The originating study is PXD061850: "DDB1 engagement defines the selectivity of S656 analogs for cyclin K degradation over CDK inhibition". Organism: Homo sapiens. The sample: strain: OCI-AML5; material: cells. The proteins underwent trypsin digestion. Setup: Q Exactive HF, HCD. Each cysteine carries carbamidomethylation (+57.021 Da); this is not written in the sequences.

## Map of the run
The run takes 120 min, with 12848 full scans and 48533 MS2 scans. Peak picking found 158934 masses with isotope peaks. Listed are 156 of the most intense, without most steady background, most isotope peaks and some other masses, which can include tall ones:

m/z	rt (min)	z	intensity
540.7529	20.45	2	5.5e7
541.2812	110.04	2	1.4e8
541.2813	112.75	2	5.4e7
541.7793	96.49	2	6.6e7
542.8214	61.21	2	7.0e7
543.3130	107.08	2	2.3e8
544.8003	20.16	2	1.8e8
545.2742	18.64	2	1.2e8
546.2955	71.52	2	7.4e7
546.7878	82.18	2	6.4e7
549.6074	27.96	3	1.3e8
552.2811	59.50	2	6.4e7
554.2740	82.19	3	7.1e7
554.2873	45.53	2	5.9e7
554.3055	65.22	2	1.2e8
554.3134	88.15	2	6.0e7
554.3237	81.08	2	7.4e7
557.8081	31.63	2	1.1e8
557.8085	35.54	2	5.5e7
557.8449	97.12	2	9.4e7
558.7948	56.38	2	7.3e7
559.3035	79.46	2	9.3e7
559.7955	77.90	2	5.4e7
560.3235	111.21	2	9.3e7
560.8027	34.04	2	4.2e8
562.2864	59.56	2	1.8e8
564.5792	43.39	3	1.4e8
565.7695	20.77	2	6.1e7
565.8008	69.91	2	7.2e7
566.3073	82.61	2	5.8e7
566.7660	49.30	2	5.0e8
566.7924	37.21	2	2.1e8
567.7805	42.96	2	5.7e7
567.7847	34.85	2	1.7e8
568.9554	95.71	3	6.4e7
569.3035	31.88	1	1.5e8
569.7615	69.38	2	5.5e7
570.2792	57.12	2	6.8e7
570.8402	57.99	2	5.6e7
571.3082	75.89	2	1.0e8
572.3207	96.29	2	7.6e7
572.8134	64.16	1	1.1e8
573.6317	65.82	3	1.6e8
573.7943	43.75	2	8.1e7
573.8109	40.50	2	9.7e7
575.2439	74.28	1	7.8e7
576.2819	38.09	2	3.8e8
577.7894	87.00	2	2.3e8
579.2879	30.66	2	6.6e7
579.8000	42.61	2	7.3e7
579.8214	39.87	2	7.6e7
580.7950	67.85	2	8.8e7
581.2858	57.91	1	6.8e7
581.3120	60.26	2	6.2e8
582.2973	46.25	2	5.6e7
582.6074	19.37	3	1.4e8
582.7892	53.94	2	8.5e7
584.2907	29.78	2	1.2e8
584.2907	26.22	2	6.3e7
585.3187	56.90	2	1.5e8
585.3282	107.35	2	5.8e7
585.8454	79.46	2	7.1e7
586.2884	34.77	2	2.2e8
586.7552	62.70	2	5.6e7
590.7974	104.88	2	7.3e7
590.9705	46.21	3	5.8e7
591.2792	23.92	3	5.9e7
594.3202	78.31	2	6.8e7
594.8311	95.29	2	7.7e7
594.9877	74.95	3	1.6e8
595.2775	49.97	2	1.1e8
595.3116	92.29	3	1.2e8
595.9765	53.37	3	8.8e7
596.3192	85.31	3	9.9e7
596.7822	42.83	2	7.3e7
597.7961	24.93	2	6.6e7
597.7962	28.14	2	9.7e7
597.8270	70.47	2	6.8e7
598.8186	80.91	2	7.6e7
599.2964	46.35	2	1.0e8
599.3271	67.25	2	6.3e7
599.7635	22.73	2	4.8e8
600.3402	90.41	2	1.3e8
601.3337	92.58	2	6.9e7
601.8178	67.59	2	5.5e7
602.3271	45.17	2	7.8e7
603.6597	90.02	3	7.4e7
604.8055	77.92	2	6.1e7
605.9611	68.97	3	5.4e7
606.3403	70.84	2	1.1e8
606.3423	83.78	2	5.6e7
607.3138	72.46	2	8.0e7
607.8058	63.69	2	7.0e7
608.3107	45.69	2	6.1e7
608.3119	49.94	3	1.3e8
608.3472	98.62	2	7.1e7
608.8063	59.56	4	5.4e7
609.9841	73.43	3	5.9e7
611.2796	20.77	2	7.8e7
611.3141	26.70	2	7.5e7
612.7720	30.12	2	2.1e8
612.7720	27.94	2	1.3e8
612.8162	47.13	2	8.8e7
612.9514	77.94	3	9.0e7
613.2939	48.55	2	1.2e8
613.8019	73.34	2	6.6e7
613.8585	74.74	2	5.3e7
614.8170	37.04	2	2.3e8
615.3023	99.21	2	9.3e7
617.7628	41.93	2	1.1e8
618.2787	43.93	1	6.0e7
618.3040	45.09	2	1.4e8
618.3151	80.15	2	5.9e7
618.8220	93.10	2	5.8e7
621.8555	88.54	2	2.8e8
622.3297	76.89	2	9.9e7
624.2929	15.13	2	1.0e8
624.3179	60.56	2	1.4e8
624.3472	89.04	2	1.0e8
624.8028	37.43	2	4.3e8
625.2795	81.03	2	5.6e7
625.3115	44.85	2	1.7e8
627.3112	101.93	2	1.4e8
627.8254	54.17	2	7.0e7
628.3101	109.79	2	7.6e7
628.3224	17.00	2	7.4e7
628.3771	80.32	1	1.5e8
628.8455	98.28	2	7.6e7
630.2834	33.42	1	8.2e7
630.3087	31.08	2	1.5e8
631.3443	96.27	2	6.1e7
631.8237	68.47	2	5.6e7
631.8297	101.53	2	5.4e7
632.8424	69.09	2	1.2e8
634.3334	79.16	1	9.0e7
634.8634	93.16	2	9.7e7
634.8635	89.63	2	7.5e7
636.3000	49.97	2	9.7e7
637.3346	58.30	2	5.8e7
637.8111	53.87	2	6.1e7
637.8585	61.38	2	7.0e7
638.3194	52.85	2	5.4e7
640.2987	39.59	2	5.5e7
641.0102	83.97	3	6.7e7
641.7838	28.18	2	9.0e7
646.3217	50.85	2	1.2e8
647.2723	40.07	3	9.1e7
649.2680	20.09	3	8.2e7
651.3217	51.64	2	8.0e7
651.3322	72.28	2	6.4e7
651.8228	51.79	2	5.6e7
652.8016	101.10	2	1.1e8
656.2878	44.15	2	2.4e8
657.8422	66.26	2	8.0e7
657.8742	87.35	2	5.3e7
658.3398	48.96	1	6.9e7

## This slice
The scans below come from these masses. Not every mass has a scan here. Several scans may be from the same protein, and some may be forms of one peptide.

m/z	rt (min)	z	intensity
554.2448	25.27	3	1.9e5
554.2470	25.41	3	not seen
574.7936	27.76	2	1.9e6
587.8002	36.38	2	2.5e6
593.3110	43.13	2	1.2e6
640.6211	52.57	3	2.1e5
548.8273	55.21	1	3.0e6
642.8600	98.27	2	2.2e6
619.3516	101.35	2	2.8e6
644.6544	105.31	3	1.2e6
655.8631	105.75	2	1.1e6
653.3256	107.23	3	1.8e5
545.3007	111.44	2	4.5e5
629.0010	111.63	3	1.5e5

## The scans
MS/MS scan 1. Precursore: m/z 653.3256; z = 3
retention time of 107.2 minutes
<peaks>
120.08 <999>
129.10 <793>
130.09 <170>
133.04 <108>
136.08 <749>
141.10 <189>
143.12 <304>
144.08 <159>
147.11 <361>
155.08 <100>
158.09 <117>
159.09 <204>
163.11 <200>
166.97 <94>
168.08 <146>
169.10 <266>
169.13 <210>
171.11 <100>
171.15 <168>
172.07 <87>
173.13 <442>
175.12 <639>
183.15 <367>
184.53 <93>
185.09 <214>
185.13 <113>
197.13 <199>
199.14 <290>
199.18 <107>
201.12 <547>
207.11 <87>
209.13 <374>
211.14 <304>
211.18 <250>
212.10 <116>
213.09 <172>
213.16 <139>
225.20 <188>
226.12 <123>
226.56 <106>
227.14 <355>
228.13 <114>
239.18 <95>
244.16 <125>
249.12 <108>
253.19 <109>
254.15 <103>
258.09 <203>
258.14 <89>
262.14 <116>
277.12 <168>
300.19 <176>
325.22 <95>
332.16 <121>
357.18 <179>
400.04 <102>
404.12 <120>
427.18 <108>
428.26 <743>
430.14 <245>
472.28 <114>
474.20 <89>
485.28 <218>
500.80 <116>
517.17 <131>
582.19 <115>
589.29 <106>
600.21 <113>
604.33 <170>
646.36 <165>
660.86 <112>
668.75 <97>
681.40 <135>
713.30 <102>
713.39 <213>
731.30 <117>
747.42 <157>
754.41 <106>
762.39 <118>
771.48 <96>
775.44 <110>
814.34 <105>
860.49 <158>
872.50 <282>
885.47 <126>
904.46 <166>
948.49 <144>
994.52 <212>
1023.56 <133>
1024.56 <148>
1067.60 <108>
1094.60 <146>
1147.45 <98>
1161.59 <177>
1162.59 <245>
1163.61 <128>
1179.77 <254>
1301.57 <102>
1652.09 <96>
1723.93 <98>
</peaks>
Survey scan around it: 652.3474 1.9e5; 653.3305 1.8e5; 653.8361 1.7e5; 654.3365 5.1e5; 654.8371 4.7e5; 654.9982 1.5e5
Candidate: (+26.02)-ACGDSTLTQITAGLDPVGR
Assignment confidence: uncertain
From: Guanine nucleotide-binding protein G(I)/G(S)/G(T) subunit beta-2 (GNB2, P62879), if the peptide is right
Peak annotations:
m/z 175.12: y1
m/z 428.26: y4
m/z 713.39: y7
m/z 885.47: y9
m/z 258.09: b2
m/z 430.14: b4
m/z 517.17: b5
m/z 731.30: b7
m/z 158.09: y1-NH3
m/z 600.21: b6-H2O
m/z 814.34: b8-H2O
m/z 133.04: Imm-C(cam)

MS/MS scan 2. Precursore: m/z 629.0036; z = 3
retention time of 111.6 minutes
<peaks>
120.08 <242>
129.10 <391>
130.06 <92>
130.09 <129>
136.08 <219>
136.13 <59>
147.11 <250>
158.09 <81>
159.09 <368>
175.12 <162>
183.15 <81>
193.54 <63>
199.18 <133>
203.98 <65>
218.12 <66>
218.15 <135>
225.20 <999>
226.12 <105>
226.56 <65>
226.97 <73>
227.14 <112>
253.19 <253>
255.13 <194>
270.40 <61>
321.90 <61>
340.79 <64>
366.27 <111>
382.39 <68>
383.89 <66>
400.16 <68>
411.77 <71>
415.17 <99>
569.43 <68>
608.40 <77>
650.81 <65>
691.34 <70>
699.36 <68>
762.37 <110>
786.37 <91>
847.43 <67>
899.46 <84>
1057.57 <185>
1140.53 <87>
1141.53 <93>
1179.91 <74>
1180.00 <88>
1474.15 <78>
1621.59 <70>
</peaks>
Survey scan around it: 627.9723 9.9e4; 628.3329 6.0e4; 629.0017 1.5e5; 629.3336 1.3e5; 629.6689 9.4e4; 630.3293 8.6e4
Candidate: (+26.02)-LIILEHYSQASEWAAK
Assignment confidence: probable
From: Glucosamine-6-phosphate deaminase 1 (GNPDA1, P46926)
Peak annotations:
m/z 147.11: y1
m/z 218.15: y2
m/z 691.34: y6
m/z 762.37: y7
m/z 1140.53: y10
m/z 253.19: b2
m/z 366.27: b3
m/z 608.40: b5
m/z 129.10: y1-H2O
m/z 130.09: y1-NH3
m/z 225.20: a2
m/z 136.08: Imm-Y
m/z 159.09: Imm-W
m/z 1141.53: y10 isotope

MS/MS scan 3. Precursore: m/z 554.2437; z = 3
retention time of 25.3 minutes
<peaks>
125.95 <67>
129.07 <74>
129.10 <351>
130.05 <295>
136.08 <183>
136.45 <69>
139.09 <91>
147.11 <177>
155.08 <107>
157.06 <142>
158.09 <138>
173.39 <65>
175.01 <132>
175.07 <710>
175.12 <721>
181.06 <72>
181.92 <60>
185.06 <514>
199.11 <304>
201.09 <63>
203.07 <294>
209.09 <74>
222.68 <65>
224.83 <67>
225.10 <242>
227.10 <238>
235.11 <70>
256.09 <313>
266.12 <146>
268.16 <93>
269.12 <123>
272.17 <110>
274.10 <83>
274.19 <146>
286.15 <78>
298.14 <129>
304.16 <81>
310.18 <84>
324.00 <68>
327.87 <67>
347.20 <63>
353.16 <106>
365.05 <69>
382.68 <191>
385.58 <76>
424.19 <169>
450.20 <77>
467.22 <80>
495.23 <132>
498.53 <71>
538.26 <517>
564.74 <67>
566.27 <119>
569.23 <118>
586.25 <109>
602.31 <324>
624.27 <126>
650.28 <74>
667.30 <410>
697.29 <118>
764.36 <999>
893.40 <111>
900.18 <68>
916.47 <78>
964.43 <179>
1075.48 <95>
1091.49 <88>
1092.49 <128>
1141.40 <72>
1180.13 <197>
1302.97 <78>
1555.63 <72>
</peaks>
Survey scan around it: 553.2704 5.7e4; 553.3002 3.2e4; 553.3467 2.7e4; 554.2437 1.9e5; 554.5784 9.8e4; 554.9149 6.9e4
Candidate: DSAASHQAEPEAYER
Assignment confidence: secure
From: Inactive tyrosine-protein kinase PRAG1 (PRAG1, Q86YV5)
Peak annotations:
m/z 175.12: y1
m/z 304.16: y2
m/z 467.22: y3
m/z 538.26: y4
m/z 667.30: y5
m/z 764.36: y6
m/z 382.68: y6++
m/z 893.40: y7
m/z 964.43: y8
m/z 1092.49: y9
m/z 203.07: b2
m/z 274.10: b3
m/z 569.23: b6
m/z 697.29: b7
m/z 158.09: y1-NH3
m/z 286.15: y2-H2O
m/z 450.20: y3-NH3
m/z 650.28: y5-NH3
m/z 1075.48: y9-NH3
m/z 185.06: b2-H2O
m/z 256.09: b3-H2O
m/z 175.07: a2
m/z 199.11: internal EP-CO
m/z 201.09: internal AE
m/z 209.09: internal EP-H2O
m/z 225.10: internal SH
m/z 227.10: internal EP
m/z 235.11: internal AY
m/z 266.12: internal HQ
m/z 298.14: internal AEP
m/z 353.16: internal SHQ
m/z 424.19: internal ASHQ
m/z 136.08: Imm-Y

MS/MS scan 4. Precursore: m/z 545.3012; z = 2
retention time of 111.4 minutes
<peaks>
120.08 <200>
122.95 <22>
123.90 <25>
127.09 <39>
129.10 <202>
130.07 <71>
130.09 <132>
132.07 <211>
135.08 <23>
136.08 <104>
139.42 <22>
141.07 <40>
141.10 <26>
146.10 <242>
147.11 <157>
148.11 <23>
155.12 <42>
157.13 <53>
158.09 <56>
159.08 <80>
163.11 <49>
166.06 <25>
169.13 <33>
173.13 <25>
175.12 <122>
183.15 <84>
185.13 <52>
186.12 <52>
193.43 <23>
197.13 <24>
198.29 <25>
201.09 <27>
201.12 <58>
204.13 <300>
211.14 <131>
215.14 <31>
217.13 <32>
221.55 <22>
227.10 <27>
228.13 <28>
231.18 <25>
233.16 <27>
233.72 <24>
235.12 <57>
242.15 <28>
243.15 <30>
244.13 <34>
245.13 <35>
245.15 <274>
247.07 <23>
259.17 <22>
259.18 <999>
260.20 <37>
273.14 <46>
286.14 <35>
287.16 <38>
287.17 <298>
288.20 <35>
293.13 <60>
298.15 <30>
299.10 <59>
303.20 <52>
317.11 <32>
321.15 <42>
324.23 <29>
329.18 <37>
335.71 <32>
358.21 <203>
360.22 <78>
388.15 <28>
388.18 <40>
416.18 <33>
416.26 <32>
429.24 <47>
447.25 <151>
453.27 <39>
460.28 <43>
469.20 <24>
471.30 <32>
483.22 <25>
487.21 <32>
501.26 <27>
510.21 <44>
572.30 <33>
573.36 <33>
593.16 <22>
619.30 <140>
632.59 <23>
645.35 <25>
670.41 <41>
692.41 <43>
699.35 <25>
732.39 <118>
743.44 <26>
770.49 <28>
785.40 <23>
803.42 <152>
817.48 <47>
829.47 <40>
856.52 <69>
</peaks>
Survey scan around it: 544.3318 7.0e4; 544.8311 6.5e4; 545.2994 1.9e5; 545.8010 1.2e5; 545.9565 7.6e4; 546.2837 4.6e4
Candidate: (+26.02)-FLALGDSGVGK
Assignment confidence: probable
From: Ras-related protein Rab-27A (RAB27A, P51159)
Peak annotations:
m/z 147.11: y1
m/z 204.13: y2
m/z 303.20: y3
m/z 360.22: y4
m/z 447.25: y5
m/z 619.30: y7
m/z 732.39: y8
m/z 803.42: y9
m/z 287.17: b2
m/z 358.21: b3
m/z 471.30: b4
m/z 129.10: y1-H2O
m/z 130.09: y1-NH3
m/z 186.12: y2-H2O
m/z 429.24: y5-H2O
m/z 146.10: a1
m/z 259.18: a2
m/z 157.13: internal LA-CO
m/z 185.13: internal LA
m/z 242.15: internal ALG
m/z 244.13: internal SGV
m/z 286.14: internal LGD
m/z 317.11: internal GDSG
m/z 120.08: Imm-F

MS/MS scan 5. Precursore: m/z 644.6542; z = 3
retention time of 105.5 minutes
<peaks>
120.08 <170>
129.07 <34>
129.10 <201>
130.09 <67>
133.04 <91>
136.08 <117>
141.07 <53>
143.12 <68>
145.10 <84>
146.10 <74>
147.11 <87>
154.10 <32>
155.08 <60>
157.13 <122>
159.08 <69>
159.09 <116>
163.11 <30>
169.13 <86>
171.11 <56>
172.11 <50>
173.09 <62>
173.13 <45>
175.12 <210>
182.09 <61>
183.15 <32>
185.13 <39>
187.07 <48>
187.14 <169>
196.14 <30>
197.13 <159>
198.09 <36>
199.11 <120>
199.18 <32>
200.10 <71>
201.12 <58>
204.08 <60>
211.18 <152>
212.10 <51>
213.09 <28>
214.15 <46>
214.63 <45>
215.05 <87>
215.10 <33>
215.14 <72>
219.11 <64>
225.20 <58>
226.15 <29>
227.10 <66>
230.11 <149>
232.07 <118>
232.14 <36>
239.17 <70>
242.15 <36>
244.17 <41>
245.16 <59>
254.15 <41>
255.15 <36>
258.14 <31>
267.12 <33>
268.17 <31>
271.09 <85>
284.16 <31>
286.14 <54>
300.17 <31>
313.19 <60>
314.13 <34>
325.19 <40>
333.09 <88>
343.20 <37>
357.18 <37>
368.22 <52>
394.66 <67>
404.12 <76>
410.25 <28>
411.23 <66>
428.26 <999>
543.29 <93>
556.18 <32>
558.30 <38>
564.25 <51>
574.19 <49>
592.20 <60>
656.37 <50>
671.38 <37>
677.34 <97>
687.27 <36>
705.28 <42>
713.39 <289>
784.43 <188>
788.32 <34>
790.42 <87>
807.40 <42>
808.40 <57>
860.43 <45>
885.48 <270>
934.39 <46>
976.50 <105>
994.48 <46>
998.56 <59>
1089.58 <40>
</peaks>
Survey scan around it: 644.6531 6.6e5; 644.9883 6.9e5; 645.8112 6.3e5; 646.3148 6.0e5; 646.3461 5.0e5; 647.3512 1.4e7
Candidate: ACGDSTLTQITAGLDPVGR
Assignment confidence: secure
From: Guanine nucleotide-binding protein G(I)/G(S)/G(T) subunit beta-2 (GNB2, P62879)
Peak annotations:
m/z 175.12: y1
m/z 232.14: y2
m/z 428.26: y4
m/z 214.63: y4++
m/z 543.29: y5
m/z 656.37: y6
m/z 713.39: y7
m/z 784.43: y8
m/z 885.48: y9
m/z 998.56: y10
m/z 232.07: b2
m/z 404.12: b4
m/z 592.20: b6
m/z 705.28: b7
m/z 934.39: b9
m/z 410.25: y4-H2O
m/z 411.23: y4-NH3
m/z 574.19: b6-H2O
m/z 687.27: b7-H2O
m/z 788.32: b8-H2O
m/z 204.08: a2
m/z 212.10: internal TAG-H2O
m/z 230.11: internal TAG
m/z 242.15: internal AGL
m/z 254.15: internal PVG
m/z 286.14: internal GLD
m/z 325.19: internal LTQ-H2O
m/z 333.09: internal CGD
m/z 343.20: internal LTQ
m/z 357.18: internal AGLD
m/z 133.04: Imm-C(cam)

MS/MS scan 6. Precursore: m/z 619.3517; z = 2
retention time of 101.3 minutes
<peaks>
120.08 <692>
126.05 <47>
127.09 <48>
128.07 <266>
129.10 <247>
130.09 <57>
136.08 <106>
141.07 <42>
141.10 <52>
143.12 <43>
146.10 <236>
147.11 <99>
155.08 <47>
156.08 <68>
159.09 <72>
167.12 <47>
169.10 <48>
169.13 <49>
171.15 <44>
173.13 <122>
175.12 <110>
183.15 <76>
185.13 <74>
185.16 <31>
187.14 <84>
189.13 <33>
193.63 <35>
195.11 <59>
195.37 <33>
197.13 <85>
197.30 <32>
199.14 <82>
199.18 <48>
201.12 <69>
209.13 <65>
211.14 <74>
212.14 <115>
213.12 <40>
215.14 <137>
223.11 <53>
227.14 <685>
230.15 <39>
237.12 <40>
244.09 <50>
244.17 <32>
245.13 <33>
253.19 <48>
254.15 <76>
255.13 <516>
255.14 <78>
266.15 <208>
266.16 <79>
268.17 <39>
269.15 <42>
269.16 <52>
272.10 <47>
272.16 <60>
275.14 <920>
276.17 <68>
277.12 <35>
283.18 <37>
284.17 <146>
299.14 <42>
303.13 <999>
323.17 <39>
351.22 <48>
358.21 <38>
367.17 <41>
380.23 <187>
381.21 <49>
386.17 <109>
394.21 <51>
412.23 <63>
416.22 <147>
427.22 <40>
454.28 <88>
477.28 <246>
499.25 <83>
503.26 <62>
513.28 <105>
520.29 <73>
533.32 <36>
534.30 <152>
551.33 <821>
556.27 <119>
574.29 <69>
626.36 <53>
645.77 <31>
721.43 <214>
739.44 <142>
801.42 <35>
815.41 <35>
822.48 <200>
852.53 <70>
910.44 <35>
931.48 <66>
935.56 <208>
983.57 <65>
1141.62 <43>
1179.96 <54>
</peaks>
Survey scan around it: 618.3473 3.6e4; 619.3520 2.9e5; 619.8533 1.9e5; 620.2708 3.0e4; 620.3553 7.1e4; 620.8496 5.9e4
Candidate: (+26.02)-EVMILITGAHK
Assignment confidence: probable
From: Glucosamine-6-phosphate deaminase 1 (GNPDA1, P46926) (or a close relative)
Peak annotations:
m/z 147.11: y1
m/z 284.17: y2
m/z 412.23: y4
m/z 513.28: y5
m/z 626.36: y6
m/z 739.44: y7
m/z 852.53: y8
m/z 983.57: y9
m/z 255.13: b2
m/z 386.17: b3
m/z 499.25: b4
m/z 129.10: y1-H2O
m/z 130.09: y1-NH3
m/z 266.16: y2-H2O
m/z 721.43: y7-H2O
m/z 237.12: b2-H2O
m/z 128.07: a1
m/z 227.14: a2
m/z 254.15: internal ITG-H2O
m/z 272.16: internal ITG
m/z 358.21: internal MIL
m/z 367.17: internal TGAH

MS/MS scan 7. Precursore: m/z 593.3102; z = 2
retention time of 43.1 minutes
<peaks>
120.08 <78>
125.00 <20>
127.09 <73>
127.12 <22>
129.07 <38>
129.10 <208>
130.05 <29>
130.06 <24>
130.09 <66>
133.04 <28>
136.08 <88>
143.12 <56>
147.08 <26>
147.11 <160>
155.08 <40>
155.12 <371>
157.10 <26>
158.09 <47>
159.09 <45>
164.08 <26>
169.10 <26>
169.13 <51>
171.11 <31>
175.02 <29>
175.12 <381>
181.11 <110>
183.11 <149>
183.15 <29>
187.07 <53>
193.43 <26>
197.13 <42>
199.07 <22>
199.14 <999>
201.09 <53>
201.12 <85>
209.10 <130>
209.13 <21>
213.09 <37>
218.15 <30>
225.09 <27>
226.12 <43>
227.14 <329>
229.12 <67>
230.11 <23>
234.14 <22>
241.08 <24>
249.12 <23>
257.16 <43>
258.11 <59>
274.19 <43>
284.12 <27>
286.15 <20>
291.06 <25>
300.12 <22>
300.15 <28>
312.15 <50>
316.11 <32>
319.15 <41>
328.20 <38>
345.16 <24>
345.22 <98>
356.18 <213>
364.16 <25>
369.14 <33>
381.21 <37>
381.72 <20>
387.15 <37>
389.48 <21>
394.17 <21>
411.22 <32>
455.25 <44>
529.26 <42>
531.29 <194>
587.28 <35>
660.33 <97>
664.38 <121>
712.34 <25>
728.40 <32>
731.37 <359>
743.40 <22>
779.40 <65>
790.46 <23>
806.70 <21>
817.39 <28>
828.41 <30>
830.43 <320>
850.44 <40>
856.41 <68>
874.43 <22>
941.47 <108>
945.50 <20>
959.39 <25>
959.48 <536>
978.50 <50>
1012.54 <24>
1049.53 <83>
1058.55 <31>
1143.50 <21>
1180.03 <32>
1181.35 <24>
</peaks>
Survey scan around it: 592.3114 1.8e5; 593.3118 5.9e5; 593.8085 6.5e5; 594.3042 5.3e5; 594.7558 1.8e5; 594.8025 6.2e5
Candidate: (+26.02)-TVEVAEGEAVR
Assignment confidence: probable
From: Protein LYRIC (MTDH, Q86UE4)
Peak annotations:
m/z 175.12: y1
m/z 274.19: y2
m/z 345.22: y3
m/z 531.29: y5
m/z 660.33: y6
m/z 731.37: y7
m/z 830.43: y8
m/z 959.48: y9
m/z 1058.55: y10
m/z 227.14: b2
m/z 356.18: b3
m/z 455.25: b4
m/z 712.34: b7
m/z 158.09: y1-NH3
m/z 257.16: y2-NH3
m/z 328.20: y3-NH3
m/z 941.47: y9-H2O
m/z 209.13: b2-H2O
m/z 199.14: a2
m/z 143.12: internal VA-CO
m/z 171.11: internal VA
m/z 187.07: internal EG
m/z 201.09: internal AE
m/z 201.12: internal VE-CO
m/z 229.12: internal VE
m/z 258.11: internal AEG
m/z 300.15: internal EVA
m/z 316.11: internal EGE
m/z 387.15: internal AEGE

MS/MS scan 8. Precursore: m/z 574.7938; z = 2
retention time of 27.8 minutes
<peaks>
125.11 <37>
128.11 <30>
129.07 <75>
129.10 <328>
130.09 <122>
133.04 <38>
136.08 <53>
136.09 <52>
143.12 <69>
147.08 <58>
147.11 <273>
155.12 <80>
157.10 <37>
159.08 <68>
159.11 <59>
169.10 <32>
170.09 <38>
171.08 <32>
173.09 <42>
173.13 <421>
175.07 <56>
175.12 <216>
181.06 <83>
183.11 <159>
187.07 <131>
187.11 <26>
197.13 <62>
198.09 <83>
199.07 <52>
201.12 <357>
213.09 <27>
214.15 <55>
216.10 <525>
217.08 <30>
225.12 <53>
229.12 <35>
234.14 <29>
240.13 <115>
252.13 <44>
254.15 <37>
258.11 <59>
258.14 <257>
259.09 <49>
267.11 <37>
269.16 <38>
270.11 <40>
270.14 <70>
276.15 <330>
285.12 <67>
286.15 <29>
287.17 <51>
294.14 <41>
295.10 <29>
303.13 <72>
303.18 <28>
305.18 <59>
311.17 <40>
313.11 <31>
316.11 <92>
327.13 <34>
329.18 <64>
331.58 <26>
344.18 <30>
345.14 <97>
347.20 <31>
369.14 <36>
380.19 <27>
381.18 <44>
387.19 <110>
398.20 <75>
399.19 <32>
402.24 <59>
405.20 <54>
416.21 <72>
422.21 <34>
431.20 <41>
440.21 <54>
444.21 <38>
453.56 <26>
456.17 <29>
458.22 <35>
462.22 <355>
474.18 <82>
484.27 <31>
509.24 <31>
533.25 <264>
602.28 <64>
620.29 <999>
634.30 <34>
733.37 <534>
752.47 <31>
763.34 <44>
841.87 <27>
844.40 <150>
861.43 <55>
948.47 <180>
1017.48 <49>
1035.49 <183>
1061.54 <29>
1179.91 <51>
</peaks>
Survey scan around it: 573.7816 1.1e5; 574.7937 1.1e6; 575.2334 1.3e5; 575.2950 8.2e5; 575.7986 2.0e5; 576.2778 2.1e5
Candidate: LSSQISAGEEK
Assignment confidence: secure
From: Protein LYRIC (MTDH, Q86UE4)
Peak annotations:
m/z 147.11: y1
m/z 276.15: y2
m/z 405.20: y3
m/z 462.22: y4
m/z 533.25: y5
m/z 620.29: y6
m/z 733.37: y7
m/z 861.43: y8
m/z 948.47: y9
m/z 1035.49: y10
m/z 201.12: b2
m/z 416.21: b4
m/z 129.10: y1-H2O
m/z 130.09: y1-NH3
m/z 258.14: y2-H2O
m/z 387.19: y3-H2O
m/z 444.21: y4-H2O
m/z 602.28: y6-H2O
m/z 844.40: y8-NH3
m/z 422.21: y8-H2O++
m/z 1017.48: y10-H2O
m/z 183.11: b2-H2O
m/z 270.14: b3-H2O
m/z 398.20: b4-H2O
m/z 399.19: b4-NH3
m/z 173.13: a2
m/z 129.07: internal AG
m/z 147.08: internal SS-CO
m/z 159.08: internal SA
m/z 175.07: internal SS
m/z 187.07: internal GE
m/z 198.09: internal SQ-H2O
m/z 216.10: internal SQ
m/z 258.11: internal AGE
m/z 259.09: internal EE
m/z 285.12: internal SSQ-H2O
m/z 303.13: internal SSQ
m/z 311.17: internal SQI-H2O
m/z 316.11: internal GEE
m/z 329.18: internal SQI
m/z 345.14: internal SAGE

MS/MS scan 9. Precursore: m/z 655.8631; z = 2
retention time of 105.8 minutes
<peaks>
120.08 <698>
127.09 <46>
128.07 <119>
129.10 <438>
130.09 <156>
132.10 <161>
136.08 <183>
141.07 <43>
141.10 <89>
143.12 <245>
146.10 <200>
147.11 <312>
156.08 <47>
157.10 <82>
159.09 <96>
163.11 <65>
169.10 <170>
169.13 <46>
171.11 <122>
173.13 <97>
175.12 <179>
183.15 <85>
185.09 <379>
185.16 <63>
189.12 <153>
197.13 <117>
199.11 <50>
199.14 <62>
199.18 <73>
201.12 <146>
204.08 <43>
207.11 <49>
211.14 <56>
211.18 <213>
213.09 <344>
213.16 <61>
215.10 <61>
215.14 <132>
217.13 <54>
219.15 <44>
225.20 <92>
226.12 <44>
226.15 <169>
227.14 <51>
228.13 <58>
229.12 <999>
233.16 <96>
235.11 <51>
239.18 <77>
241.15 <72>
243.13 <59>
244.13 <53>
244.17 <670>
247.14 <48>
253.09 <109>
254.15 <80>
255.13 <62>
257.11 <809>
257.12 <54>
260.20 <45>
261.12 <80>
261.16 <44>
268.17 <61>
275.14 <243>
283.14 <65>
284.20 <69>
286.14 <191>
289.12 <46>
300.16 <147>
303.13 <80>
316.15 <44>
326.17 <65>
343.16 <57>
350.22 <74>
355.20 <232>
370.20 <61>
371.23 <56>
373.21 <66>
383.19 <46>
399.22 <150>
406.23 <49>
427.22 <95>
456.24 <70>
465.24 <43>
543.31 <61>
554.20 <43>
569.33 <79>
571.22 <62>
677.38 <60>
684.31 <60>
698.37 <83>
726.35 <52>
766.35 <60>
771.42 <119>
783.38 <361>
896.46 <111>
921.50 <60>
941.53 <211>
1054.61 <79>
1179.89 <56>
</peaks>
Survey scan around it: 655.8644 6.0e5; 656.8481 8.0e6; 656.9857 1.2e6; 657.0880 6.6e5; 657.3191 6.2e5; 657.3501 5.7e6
Candidate: (+26.02)-TELGLDLGLEPK
Assignment confidence: probable
From: Protein LYRIC (MTDH, Q86UE4)
Peak annotations:
m/z 147.11: y1
m/z 244.17: y2
m/z 373.21: y3
m/z 543.31: y5
m/z 771.42: y7
m/z 941.53: y9
m/z 1054.61: y10
m/z 128.07: b1
m/z 257.11: b2
m/z 370.20: b3
m/z 427.22: b4
m/z 129.10: y1-H2O
m/z 130.09: y1-NH3
m/z 226.15: y2-H2O
m/z 227.14: y2-NH3
m/z 355.20: y3-H2O
m/z 229.12: a2
m/z 399.22: a4
m/z 284.20: internal LGL
m/z 286.14: internal GLD
m/z 300.16: internal ELG

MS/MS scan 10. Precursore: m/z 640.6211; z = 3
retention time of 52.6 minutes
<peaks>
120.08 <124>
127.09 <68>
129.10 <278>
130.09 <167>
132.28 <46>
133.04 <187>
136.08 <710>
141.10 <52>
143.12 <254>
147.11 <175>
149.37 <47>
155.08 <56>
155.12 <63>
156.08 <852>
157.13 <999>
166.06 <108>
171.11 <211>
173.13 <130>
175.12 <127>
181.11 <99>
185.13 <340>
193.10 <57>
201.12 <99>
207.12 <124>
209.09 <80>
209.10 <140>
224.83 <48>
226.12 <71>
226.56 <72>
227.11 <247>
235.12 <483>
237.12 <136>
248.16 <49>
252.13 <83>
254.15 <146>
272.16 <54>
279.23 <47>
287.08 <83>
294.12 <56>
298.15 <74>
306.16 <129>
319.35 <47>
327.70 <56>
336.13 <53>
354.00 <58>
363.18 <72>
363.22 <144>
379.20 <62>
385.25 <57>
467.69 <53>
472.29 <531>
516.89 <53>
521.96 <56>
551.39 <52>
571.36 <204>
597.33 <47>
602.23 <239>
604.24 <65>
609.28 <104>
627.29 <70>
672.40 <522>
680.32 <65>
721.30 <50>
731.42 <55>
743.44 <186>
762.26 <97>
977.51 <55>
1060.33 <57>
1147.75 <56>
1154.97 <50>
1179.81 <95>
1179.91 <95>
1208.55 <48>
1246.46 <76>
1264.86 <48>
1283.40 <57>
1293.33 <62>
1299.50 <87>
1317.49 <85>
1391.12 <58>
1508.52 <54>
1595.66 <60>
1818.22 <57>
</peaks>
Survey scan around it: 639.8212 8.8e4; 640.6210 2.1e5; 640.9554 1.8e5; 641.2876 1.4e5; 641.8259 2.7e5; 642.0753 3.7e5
Candidate: AIIAPHAGYTYCGSCAAH
Assignment confidence: secure
From: Protein MEMO1 (MEMO1, Q9Y316)
Peak annotations:
m/z 156.08: y1
m/z 227.11: y2
m/z 298.15: y3
m/z 602.23: y6
m/z 762.26: y7
m/z 1246.46: y11
m/z 1317.49: y12
m/z 185.13: b2
m/z 731.42: b8
m/z 209.10: y2-H2O
m/z 977.51: b10-H2O
m/z 157.13: a2
m/z 306.16: internal APH
m/z 363.18: internal PHAG
m/z 627.29: internal PHAGYT
m/z 133.04: Imm-C(cam)
m/z 136.08: Imm-Y

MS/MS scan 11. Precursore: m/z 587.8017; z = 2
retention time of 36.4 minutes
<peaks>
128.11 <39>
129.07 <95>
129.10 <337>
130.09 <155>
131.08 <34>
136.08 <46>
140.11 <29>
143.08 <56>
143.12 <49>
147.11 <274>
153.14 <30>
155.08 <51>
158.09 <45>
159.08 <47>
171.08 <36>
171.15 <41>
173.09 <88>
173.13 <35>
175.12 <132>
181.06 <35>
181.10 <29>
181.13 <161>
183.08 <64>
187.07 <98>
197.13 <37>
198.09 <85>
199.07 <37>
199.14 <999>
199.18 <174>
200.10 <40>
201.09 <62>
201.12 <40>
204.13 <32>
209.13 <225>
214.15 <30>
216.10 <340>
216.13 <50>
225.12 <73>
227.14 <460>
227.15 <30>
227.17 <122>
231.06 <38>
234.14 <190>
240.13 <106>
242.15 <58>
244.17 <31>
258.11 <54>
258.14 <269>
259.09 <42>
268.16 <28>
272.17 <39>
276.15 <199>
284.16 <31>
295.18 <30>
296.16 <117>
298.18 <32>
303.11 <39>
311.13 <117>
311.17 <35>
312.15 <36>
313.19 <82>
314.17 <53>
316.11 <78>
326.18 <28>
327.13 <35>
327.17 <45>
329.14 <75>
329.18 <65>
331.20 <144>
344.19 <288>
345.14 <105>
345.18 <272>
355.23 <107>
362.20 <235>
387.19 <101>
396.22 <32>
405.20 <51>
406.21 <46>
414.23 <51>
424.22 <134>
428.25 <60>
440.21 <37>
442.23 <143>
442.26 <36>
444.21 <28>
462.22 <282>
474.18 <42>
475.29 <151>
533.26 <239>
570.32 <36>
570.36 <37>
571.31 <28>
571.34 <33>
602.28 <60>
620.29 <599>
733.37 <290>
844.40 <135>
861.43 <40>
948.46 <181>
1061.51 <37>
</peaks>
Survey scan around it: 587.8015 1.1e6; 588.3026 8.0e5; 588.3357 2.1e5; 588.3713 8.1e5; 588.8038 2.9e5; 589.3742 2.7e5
Against scan 8, this peptide measures about 26.02 Da heavier. The peaks in common include that scan's y2, y3, y4, y5, y6, y7, y8 and y9. Shifted by that mass: scan 8's b2 to 227.14, b4 to 442.23.
Candidate: (+26.02)-LSSQISAGEEK
Assignment confidence: probable
From: Protein LYRIC (MTDH, Q86UE4)
Peak annotations:
m/z 147.11: y1
m/z 276.15: y2
m/z 405.20: y3
m/z 462.22: y4
m/z 533.26: y5
m/z 620.29: y6
m/z 733.37: y7
m/z 861.43: y8
m/z 948.46: y9
m/z 140.11: b1
m/z 227.14: b2
m/z 314.17: b3
m/z 442.23: b4
m/z 129.10: y1-H2O
m/z 130.09: y1-NH3
m/z 258.14: y2-H2O
m/z 387.19: y3-H2O
m/z 444.21: y4-H2O
m/z 602.28: y6-H2O
m/z 844.40: y8-NH3
m/z 209.13: b2-H2O
m/z 296.16: b3-H2O
m/z 424.22: b4-H2O
m/z 199.14: a2
m/z 414.23: a4
m/z 129.07: internal AG
m/z 131.08: internal SA-CO
m/z 159.08: internal SA
m/z 173.13: internal IS-CO
m/z 187.07: internal GE
m/z 198.09: internal SQ-H2O
m/z 201.12: internal IS
m/z 214.15: internal QI-CO
m/z 216.10: internal SQ
m/z 242.15: internal QI
m/z 258.11: internal AGE
m/z 259.09: internal EE
m/z 311.17: internal SQI-H2O
m/z 316.11: internal GEE
m/z 329.18: internal SQI
m/z 345.14: internal SAGE

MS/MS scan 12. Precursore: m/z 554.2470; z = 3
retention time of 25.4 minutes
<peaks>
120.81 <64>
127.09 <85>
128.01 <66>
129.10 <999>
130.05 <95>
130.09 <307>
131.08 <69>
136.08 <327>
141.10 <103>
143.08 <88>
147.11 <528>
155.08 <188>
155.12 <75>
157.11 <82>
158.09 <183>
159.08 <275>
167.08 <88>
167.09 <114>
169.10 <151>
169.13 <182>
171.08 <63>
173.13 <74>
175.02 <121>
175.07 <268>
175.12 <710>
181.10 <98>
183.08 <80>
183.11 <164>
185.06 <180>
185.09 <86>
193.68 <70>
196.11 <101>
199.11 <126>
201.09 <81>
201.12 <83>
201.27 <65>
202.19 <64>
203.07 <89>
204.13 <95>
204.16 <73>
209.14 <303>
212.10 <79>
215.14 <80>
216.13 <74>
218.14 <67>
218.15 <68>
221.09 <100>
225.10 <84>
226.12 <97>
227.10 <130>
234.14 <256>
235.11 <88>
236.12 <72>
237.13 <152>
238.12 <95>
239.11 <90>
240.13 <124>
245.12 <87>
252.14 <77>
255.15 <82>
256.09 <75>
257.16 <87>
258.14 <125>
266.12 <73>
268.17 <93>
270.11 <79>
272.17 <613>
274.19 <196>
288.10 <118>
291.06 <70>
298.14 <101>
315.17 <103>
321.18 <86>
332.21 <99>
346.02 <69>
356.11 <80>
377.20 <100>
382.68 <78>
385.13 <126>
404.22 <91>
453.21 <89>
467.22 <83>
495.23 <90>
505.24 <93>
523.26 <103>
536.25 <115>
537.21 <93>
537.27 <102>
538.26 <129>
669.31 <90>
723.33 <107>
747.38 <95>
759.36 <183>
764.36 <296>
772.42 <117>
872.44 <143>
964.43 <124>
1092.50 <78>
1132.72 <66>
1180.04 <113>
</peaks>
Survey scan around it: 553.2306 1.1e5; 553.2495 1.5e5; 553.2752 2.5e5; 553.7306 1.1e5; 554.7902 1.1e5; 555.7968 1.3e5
Same precursor as scan 3 and at about the same time. Recurring here: that scan's b2, y1, y3, y4, y6, y6++, y8 and y9.
Candidate: DSAASHQAEPEAYER
Assignment confidence: secure
From: Inactive tyrosine-protein kinase PRAG1 (PRAG1, Q86YV5)
Peak annotations:
m/z 175.12: y1
m/z 467.22: y3
m/z 538.26: y4
m/z 764.36: y6
m/z 382.68: y6++
m/z 964.43: y8
m/z 1092.50: y9
m/z 203.07: b2
m/z 157.11: y1-H2O
m/z 158.09: y1-NH3
m/z 185.06: b2-H2O
m/z 256.09: b3-H2O
m/z 175.07: a2
m/z 136.08: Imm-Y

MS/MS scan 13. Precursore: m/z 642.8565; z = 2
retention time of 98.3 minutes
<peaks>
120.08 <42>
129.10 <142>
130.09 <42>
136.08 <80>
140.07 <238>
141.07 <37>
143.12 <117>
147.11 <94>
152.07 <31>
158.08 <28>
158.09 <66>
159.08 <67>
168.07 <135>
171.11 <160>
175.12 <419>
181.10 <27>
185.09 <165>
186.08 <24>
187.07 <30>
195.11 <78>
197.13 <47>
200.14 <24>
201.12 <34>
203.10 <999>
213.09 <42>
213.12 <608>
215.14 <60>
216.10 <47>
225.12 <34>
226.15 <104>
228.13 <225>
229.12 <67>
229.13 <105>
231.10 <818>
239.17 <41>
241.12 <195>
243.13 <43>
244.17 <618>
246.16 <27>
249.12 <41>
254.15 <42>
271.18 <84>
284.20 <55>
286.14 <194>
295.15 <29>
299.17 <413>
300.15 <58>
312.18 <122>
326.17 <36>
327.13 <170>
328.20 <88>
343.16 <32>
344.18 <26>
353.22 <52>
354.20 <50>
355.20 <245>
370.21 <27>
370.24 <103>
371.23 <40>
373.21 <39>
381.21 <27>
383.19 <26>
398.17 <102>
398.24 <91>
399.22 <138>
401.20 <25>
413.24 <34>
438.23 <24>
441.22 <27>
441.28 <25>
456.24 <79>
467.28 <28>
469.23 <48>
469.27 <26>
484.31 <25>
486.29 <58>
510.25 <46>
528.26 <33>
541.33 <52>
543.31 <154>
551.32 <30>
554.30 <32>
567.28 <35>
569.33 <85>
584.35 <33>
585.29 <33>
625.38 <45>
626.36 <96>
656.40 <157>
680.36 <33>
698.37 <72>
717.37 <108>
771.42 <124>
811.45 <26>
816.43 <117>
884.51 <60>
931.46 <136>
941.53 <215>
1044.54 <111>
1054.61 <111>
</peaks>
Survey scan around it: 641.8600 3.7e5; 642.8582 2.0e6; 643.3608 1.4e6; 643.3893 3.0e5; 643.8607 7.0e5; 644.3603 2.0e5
Relative to scan 9, this peptide measures about 26.01 Da lighter. Shared peaks include that scan's y1, y2, y3, y5, y7, y9 and y10. Moved by the same mass: that scan's b2 to 231.10, b3 to 344.18, b4 to 401.20.
Candidate: TELGLDLGLEPK
Assignment confidence: secure
From: Protein LYRIC (MTDH, Q86UE4)
Peak annotations:
m/z 147.11: y1
m/z 244.17: y2
m/z 373.21: y3
m/z 486.29: y4
m/z 543.31: y5
m/z 656.40: y6
m/z 771.42: y7
m/z 884.51: y8
m/z 941.53: y9
m/z 1054.61: y10
m/z 231.10: b2
m/z 344.18: b3
m/z 401.20: b4
m/z 129.10: y1-H2O
m/z 130.09: y1-NH3
m/z 226.15: y2-H2O
m/z 355.20: y3-H2O
m/z 213.09: b2-H2O
m/z 326.17: b3-H2O
m/z 383.19: b4-H2O
m/z 203.10: a2
m/z 284.20: internal LGL
m/z 286.14: internal GLD
m/z 300.15: internal ELG
m/z 399.22: internal LGLD
m/z 413.24: internal ELGL

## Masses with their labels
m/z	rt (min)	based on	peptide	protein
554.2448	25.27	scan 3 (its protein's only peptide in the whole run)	DSAASHQAEPEAYER	PRAG1 (rests on one peptide)
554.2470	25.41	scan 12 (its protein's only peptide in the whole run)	DSAASHQAEPEAYER	PRAG1 (rests on one peptide)
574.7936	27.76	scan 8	LSSQISAGEEK	MTDH
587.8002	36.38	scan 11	(+26.02)-LSSQISAGEEK	MTDH
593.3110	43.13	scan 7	(+26.02)-TVEVAEGEAVR	MTDH
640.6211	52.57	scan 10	AIIAPHAGYTYCGSCAAH	MEMO1
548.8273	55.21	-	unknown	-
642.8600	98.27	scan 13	TELGLDLGLEPK	MTDH
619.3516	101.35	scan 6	(+26.02)-EVMILITGAHK	GNPDA1 (or a close relative)
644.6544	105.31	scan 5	ACGDSTLTQITAGLDPVGR	GNB2
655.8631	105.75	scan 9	(+26.02)-TELGLDLGLEPK	MTDH
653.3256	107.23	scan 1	(+26.02)-ACGDSTLTQITAGLDPVGR (only a guess)	GNB2, if the peptide is right
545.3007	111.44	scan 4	(+26.02)-FLALGDSGVGK	RAB27A
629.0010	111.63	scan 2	(+26.02)-LIILEHYSQASEWAAK	GNPDA1

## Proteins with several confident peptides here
- Scans 2 and 6: 2 peptides of Glucosamine-6-phosphate deaminase 1 (GNPDA1, P46926). These scans cover residues 3-18 and 198-208 of its 289 residues. 1 of the peptides could also come from a close relative.
- Scans 7, 8, 9, 11 and 13: 3 peptides of Protein LYRIC (MTDH, Q86UE4). These scans cover residues 34-45, 132-142 and 293-303 of its 582 residues.